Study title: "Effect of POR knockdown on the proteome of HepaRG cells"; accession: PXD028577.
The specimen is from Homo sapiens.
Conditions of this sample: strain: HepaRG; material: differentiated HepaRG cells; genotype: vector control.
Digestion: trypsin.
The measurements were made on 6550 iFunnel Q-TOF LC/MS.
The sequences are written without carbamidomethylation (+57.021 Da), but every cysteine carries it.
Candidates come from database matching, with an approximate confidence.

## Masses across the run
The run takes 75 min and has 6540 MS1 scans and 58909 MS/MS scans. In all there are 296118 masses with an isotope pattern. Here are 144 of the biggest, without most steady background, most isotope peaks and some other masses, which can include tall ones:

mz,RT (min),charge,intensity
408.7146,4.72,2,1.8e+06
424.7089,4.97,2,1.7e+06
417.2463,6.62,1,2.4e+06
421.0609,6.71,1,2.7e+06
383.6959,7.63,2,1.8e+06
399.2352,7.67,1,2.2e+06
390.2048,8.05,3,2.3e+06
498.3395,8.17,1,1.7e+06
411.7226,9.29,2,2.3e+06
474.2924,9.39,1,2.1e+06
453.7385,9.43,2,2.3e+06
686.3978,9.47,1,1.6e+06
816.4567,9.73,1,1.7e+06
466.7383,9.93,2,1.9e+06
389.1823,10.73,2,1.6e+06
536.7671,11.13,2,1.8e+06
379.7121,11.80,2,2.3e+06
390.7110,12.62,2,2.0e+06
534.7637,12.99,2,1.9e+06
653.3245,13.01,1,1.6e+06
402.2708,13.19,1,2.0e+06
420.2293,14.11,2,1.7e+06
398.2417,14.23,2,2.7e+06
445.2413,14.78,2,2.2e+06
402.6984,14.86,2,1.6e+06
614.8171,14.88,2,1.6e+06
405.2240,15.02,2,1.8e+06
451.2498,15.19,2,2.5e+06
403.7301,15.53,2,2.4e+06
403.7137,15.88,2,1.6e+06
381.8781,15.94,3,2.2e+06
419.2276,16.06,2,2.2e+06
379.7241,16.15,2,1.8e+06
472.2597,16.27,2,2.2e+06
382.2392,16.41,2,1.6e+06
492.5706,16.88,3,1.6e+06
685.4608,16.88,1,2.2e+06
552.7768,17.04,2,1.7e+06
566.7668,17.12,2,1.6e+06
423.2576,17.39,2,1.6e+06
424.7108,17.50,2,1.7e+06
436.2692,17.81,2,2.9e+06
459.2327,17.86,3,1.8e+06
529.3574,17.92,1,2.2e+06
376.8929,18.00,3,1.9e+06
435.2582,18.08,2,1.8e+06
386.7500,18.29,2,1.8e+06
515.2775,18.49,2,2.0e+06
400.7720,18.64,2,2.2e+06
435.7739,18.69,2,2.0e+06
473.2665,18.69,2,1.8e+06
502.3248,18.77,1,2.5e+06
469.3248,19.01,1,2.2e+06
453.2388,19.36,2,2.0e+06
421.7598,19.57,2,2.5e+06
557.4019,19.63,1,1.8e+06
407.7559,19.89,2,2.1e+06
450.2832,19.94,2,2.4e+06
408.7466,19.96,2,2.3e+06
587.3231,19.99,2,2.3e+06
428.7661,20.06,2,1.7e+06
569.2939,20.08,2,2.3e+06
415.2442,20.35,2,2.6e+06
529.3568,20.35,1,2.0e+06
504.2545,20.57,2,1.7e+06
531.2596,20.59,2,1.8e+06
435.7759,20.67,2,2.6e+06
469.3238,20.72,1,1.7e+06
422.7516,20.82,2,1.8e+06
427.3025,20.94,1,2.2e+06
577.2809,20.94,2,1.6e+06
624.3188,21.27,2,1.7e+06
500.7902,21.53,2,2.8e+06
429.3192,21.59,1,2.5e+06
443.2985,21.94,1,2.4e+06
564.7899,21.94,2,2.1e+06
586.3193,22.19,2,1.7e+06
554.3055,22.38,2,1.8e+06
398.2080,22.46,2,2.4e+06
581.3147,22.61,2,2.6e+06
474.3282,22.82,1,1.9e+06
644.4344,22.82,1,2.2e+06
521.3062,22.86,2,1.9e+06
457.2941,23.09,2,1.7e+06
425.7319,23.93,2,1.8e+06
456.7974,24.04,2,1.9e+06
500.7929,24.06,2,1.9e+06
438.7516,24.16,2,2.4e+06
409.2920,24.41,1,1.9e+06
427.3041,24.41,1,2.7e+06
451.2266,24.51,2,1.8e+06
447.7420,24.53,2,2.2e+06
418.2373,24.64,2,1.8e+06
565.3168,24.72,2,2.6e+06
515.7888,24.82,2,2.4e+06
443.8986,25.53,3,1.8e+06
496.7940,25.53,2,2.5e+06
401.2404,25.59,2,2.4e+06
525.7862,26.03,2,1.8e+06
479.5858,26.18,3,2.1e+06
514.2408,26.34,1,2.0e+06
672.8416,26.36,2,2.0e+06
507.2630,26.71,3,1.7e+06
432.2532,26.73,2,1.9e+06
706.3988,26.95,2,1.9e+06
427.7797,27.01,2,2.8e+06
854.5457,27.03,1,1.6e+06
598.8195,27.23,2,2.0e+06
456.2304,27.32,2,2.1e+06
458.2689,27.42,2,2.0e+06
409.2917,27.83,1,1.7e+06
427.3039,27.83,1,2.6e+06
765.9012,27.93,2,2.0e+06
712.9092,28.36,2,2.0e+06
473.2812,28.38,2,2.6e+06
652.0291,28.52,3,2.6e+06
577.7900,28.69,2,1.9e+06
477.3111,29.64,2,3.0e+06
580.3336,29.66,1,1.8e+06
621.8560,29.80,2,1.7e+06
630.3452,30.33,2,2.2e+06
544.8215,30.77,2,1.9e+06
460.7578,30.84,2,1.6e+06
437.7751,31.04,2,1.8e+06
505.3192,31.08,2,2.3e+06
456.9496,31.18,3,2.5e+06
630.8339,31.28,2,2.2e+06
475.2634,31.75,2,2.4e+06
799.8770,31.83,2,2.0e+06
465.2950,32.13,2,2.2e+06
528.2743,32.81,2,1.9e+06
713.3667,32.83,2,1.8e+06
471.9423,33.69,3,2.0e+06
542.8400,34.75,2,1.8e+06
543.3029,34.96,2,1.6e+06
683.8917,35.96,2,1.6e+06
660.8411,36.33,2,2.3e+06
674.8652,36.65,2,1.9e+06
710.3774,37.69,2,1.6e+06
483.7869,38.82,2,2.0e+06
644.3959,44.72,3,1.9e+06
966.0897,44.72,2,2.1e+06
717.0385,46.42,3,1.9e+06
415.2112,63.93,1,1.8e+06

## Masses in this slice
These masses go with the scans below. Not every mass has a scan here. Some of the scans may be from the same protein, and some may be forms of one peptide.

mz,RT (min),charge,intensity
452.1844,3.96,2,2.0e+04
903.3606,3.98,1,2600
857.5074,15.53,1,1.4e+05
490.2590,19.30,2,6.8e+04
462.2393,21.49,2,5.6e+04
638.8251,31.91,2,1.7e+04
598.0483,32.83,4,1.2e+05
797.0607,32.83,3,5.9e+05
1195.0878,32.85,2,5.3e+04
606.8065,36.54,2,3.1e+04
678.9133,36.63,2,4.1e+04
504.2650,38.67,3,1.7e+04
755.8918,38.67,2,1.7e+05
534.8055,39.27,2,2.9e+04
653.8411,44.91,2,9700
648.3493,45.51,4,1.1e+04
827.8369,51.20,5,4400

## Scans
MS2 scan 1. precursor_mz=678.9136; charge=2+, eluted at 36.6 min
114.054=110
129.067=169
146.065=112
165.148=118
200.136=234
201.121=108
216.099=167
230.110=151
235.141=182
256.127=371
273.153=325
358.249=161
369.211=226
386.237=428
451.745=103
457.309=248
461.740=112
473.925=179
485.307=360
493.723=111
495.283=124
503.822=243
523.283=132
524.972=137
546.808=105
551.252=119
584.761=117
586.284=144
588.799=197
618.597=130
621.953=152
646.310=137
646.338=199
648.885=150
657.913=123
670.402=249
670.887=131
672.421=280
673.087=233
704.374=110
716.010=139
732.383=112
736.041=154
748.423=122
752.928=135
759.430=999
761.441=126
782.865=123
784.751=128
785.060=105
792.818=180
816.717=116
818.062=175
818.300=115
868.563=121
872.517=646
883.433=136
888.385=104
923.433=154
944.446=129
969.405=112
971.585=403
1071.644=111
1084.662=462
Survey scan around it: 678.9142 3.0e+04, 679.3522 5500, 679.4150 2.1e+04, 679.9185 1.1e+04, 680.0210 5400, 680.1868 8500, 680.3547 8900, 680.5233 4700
Peaks accounted for:
256.13 → b2-NH3
273.15 → b2
358.25 → a3
369.21 → b3-NH3
386.24 → b3
457.31 → a4
485.31 → b4
670.40 → parent-NH3++
759.43 → y7
872.52 → y8
971.59 → y9
1084.66 → y10
Match: [Carbamyl]-TKLVLPSLISSR
Estimated probability: 25%
Close rivals: TK[Carbamyl]LVLPSLISSR, 15%
Source protein: Methanethiol oxidase (SELENBP1, Q13228), if the peptide is right

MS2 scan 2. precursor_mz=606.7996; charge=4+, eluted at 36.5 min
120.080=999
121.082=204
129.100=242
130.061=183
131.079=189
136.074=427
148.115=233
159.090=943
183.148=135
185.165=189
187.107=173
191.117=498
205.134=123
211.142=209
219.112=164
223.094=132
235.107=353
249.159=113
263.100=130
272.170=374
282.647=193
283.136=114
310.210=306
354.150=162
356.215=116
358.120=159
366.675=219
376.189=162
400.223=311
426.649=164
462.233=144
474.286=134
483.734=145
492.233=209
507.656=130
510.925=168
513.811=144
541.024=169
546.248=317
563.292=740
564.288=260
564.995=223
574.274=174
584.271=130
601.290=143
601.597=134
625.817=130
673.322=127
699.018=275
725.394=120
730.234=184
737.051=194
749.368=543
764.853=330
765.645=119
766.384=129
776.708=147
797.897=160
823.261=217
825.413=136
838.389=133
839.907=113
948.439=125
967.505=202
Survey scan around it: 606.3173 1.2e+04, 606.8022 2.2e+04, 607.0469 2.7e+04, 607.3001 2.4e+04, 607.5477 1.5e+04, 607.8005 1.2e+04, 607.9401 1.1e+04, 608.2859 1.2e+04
Peaks accounted for:
120.08 → Imm-F
121.08 → Imm-F iso1
131.08 → a2
136.07 → Imm-Y
159.09 → Imm-W
272.17 → y2
283.14 → int(PGGA)
366.68 → y5-NH3++
400.22 → y3
492.23 → b10++
546.25 → int(PLGYD)
563.29 → y4
625.82 → b13++
749.37 → y5
764.85 → b15++
838.39 → b16++
Match: GTWERPGGAAPLGYDFWYQPR
Estimated probability: 90%
Source protein: Methanethiol oxidase (SELENBP1, Q13228)

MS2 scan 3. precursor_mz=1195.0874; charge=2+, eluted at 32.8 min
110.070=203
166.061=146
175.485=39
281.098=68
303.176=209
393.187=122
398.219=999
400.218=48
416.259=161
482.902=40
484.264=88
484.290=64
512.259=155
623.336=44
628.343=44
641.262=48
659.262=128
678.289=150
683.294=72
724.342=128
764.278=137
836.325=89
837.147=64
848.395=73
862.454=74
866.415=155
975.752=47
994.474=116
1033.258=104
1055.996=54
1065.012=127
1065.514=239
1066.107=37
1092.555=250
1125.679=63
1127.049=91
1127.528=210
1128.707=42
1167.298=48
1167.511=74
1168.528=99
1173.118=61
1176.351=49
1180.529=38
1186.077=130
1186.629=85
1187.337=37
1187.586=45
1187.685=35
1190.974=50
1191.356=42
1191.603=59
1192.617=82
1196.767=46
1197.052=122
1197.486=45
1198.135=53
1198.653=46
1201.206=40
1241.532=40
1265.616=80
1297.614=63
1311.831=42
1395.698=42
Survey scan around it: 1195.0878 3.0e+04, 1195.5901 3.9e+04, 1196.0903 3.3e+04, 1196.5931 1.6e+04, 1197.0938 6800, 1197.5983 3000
Peaks accounted for:
110.07 → Imm-H
303.18 → y2
398.22 → b3
416.26 → y3
484.26 → a4
512.26 → b4
724.34 → b6
848.40 → b8-H2O
866.42 → b8
994.47 → b9
1056.00 → y20-H2O++
1065.01 → y20++
1065.51 → y20++ iso1
1092.56 → y10
1186.08 → parent-H2O++
1191.60 → y11
1192.62 → y11 iso1
1297.61 → b12
1395.70 → y13
Match: FLHNPDAAQGFVGCALSSTIQR
Estimated probability: 90%
Source protein: Methanethiol oxidase (SELENBP1, Q13228)

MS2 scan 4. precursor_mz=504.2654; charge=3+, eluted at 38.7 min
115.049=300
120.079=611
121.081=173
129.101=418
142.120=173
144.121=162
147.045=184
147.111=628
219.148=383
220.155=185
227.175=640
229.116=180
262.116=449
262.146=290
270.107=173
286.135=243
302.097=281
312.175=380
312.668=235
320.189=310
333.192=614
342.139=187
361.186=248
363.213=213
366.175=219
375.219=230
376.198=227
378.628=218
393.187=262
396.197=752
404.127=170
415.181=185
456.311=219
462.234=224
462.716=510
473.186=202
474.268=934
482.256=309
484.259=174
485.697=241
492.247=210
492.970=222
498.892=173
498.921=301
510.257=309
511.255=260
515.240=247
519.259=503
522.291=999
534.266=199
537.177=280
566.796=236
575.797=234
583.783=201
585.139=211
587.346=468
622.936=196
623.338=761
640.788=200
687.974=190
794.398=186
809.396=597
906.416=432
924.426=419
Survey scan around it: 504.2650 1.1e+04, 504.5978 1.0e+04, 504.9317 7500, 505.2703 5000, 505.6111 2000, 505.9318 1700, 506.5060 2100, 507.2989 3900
Peaks accounted for:
115.05 → b2
120.08 → Imm-F
121.08 → Imm-F iso1
129.10 → y1-H2O
147.11 → y1
227.18 → int(LL)
229.12 → int(LD)
262.12 → b3
286.14 → int(LDG)
302.10 → int(DGE)
312.18 → y5++
333.19 → a4
361.19 → b4
375.22 → y3
396.20 → y7-H2O++
415.18 → int(LDGE)
462.72 → y8++
474.27 → b5
510.26 → y9-H2O++
519.26 → y9++
522.29 → y4
566.80 → y10-H2O++
575.80 → y10++
587.35 → b6
623.34 → y5
809.40 → y7
906.42 → y8-H2O
924.43 → y8
Match: GGFVLLDGETFEVK
Estimated probability: 99%
Source protein: Methanethiol oxidase (SELENBP1, Q13228)

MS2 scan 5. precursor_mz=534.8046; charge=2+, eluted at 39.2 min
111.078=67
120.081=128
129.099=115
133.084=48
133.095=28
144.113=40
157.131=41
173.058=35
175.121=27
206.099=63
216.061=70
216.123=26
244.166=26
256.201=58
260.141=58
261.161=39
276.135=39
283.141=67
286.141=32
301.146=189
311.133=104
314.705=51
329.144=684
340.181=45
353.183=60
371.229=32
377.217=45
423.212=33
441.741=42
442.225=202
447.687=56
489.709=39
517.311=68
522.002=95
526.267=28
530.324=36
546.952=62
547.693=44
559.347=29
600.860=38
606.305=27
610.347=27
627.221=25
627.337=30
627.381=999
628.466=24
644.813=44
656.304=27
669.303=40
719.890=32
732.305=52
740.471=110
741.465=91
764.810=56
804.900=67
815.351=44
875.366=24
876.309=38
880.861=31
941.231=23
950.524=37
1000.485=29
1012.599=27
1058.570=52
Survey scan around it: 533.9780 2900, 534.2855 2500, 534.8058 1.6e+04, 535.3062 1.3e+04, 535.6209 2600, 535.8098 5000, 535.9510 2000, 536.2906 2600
Peaks accounted for:
175.12 → y1
216.06 → b2
301.15 → a3
311.13 → b3-H2O
329.14 → b3
442.23 → b4
530.32 → y4
610.35 → y5-NH3
627.38 → y5
740.47 → y6
Match: [Carbamyl]-DGLIPLEIR
Estimated probability: 80%
Source protein: Methanethiol oxidase (SELENBP1, Q13228), if the peptide is right

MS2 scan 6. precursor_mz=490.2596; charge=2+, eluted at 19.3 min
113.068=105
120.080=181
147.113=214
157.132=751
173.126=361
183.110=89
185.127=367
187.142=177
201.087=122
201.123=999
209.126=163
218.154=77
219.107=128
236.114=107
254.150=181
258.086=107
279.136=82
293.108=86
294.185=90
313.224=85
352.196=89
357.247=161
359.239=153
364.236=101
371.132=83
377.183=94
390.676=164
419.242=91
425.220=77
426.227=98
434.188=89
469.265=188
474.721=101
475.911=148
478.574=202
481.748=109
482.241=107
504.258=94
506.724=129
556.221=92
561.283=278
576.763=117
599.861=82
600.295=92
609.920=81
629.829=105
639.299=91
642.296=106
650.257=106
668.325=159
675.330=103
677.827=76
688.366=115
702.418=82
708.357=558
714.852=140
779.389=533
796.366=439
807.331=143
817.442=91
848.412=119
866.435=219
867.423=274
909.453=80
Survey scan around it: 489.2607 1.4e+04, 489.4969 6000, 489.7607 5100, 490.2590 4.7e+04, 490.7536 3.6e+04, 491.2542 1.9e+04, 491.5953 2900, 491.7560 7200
Peaks accounted for:
120.08 → Imm-F
147.11 → y1
173.13 → a2
183.11 → b2-H2O
201.12 → b2
218.15 → y2
254.15 → b3-H2O
481.75 → parent-NH3++
561.28 → y5
708.36 → y6
779.39 → y7
848.41 → y8-H2O
866.44 → y8
Match: LSAFVDEAK
Estimated probability: 99%
Source protein: APOBEC1 complementation factor (A1CF, Q9NQ94)

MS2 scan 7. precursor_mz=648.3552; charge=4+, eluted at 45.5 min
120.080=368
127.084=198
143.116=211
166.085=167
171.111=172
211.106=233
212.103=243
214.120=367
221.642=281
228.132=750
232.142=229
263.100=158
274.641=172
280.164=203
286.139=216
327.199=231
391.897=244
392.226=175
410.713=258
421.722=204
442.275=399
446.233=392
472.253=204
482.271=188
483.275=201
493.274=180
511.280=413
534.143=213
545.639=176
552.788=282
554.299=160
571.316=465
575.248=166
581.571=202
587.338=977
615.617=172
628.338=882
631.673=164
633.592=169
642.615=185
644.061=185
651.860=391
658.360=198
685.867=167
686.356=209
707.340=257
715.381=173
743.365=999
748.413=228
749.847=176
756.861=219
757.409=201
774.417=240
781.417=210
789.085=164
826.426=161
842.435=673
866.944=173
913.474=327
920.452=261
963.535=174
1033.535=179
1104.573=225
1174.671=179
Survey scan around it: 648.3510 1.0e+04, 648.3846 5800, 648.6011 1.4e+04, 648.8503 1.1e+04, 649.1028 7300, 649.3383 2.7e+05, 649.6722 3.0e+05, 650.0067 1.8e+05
Peaks accounted for:
120.08 → Imm-F
211.11 → b2-NH3
228.13 → b2
391.90 → y11+++
472.25 → int(PNFL)
482.27 → y9++
554.30 → y4
587.34 → y11++
651.86 → y12++
757.41 → y14-NH3++
781.42 → b7-NH3
826.43 → y22+++
913.47 → b8
963.54 → y9
Match: LNPNFLVDFGK[Carbamyl]EPLGPALAHELR
Estimated probability: 35%
Source protein: Methanethiol oxidase (SELENBP1, Q13228), if the peptide is right

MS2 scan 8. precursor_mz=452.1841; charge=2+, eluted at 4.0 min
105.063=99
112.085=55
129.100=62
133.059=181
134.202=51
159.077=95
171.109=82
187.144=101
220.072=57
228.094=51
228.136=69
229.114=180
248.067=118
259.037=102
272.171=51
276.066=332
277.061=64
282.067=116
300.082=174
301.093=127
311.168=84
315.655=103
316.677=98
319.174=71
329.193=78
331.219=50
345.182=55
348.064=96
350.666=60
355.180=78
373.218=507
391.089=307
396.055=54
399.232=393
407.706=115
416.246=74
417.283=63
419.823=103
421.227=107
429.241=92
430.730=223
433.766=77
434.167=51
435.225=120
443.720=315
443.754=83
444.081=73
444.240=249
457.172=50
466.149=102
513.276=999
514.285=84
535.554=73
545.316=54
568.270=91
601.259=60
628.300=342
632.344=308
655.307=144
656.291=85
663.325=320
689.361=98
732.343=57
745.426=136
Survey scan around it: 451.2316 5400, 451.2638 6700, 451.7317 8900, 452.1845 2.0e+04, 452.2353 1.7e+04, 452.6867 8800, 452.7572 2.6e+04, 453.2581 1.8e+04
Peaks accounted for:
112.09 → Imm-R-NH3
248.07 → a2
272.17 → y2
276.07 → b2
391.09 → b3
513.28 → y5
628.30 → y6
Match: DCDPGSPR
Estimated probability: 90%
Source protein: Vigilin (HDLBP, Q00341)

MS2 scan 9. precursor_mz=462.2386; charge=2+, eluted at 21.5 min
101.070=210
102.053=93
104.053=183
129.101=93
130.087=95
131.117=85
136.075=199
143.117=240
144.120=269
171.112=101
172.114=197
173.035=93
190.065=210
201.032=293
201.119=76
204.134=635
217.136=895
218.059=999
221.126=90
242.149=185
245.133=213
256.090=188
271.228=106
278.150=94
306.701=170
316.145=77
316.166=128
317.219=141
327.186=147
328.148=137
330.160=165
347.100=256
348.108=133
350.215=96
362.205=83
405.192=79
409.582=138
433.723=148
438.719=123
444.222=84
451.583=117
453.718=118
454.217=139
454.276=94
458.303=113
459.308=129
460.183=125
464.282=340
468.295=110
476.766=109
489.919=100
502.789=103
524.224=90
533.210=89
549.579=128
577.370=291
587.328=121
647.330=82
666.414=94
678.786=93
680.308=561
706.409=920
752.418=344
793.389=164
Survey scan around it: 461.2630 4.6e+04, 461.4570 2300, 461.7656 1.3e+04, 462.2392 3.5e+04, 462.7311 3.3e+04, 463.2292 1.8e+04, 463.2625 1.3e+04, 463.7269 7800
Peaks accounted for:
102.05 → Imm-E
129.10 → y1-H2O
130.09 → y1-NH3
190.07 → a2
204.13 → y2
218.06 → b2
317.22 → y3
347.10 → b3
433.72 → y7++
453.72 → parent-NH3++
460.18 → b4
464.28 → y4
577.37 → y5
706.41 → y6
Match: GCEIFIGK
Estimated probability: 99%
Source protein: APOBEC1 complementation factor (A1CF, Q9NQ94)

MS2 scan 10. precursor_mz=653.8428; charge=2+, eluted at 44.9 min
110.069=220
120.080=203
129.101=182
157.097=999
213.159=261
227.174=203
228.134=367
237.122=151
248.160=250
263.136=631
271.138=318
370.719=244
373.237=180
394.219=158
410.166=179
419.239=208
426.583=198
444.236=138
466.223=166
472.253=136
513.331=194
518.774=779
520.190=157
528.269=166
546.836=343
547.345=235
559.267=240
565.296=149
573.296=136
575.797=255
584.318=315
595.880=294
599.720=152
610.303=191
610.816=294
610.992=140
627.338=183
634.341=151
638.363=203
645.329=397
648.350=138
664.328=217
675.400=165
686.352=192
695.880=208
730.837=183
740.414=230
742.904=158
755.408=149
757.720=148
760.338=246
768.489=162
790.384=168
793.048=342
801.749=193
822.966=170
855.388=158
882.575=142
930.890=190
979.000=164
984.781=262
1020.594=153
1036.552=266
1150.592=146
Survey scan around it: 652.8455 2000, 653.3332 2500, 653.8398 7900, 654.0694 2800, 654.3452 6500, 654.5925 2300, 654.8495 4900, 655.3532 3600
Peaks accounted for: no ion series assigned
Match: unidentified

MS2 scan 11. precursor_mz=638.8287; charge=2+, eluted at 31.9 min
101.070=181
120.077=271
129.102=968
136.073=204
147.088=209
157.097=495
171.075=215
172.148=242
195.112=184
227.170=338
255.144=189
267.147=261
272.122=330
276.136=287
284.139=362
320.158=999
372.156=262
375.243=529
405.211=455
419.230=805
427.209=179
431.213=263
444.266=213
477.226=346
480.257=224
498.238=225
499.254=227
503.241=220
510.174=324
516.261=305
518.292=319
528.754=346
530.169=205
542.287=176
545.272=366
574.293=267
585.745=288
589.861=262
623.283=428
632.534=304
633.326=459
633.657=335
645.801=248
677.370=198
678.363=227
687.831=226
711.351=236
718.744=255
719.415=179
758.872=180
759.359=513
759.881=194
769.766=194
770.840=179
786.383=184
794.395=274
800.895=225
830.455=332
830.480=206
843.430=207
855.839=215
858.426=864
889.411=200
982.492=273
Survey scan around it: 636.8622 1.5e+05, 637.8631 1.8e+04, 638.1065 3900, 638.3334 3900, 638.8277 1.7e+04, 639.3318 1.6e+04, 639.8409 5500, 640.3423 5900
Peaks accounted for:
129.10 → a1
136.07 → Imm-Y
157.10 → b1
255.14 → y2-NH3
272.12 → int(DVG)
320.16 → b2
419.23 → b3
518.29 → b4
545.27 → y5
633.33 → b5
759.36 → y7
858.43 → y8
Match: [Carbamyl]-IYVVDVGSEPR
Estimated probability: 90%
Source protein: Methanethiol oxidase (SELENBP1, Q13228)

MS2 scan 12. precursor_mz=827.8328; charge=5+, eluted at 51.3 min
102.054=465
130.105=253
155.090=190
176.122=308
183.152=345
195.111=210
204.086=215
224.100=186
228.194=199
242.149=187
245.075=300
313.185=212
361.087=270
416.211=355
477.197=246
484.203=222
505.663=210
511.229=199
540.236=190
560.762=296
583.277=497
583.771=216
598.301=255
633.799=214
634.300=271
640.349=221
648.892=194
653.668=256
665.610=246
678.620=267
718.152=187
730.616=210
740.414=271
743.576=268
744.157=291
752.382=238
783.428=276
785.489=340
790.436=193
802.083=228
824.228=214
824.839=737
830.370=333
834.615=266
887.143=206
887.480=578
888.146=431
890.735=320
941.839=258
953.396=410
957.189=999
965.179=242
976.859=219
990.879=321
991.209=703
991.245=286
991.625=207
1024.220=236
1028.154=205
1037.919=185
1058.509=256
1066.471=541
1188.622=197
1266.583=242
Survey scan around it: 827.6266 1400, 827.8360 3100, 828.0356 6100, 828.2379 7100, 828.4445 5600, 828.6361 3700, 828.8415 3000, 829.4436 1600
Peaks accounted for: no ion series assigned
Match: unknown

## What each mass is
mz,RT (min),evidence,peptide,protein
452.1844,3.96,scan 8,DCDPGSPR,HDLBP
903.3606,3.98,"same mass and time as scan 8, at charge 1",DCDPGSPR,HDLBP
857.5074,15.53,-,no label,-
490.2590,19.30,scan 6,LSAFVDEAK,A1CF
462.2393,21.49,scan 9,GCEIFIGK,A1CF
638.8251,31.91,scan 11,[Carbamyl]-IYVVDVGSEPR,SELENBP1
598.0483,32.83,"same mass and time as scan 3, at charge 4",FLHNPDAAQGFVGCALSSTIQR,SELENBP1
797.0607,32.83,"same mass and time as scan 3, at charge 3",FLHNPDAAQGFVGCALSSTIQR,SELENBP1
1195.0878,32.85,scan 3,FLHNPDAAQGFVGCALSSTIQR,SELENBP1
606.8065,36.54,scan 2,GTWERPGGAAPLGYDFWYQPR,SELENBP1
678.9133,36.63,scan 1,[Carbamyl]-TKLVLPSLISSR (only a guess),"SELENBP1, if the peptide is right"
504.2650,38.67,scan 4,GGFVLLDGETFEVK,SELENBP1
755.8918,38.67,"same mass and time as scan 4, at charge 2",GGFVLLDGETFEVK,SELENBP1
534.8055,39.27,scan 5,[Carbamyl]-DGLIPLEIR (uncertain),"SELENBP1, if the peptide is right"
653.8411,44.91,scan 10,no label,-
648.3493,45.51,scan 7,LNPNFLVDFGK[Carbamyl]EPLGPALAHELR (only a guess),"SELENBP1, if the peptide is right"
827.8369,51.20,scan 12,no label,-

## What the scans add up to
- Scans 2, 3, 4 and 11: 4 peptides of Methanethiol oxidase (SELENBP1, Q13228). These scans cover residues 104-114, 161-195 and 255-276 of its 472 residues. Scans 1, 5 and 7 may belong here too.
- Scans 6 and 9: 2 peptides of APOBEC1 complementation factor (A1CF, Q9NQ94). These scans cover residues 55-62 and 503-511 of its 594 residues.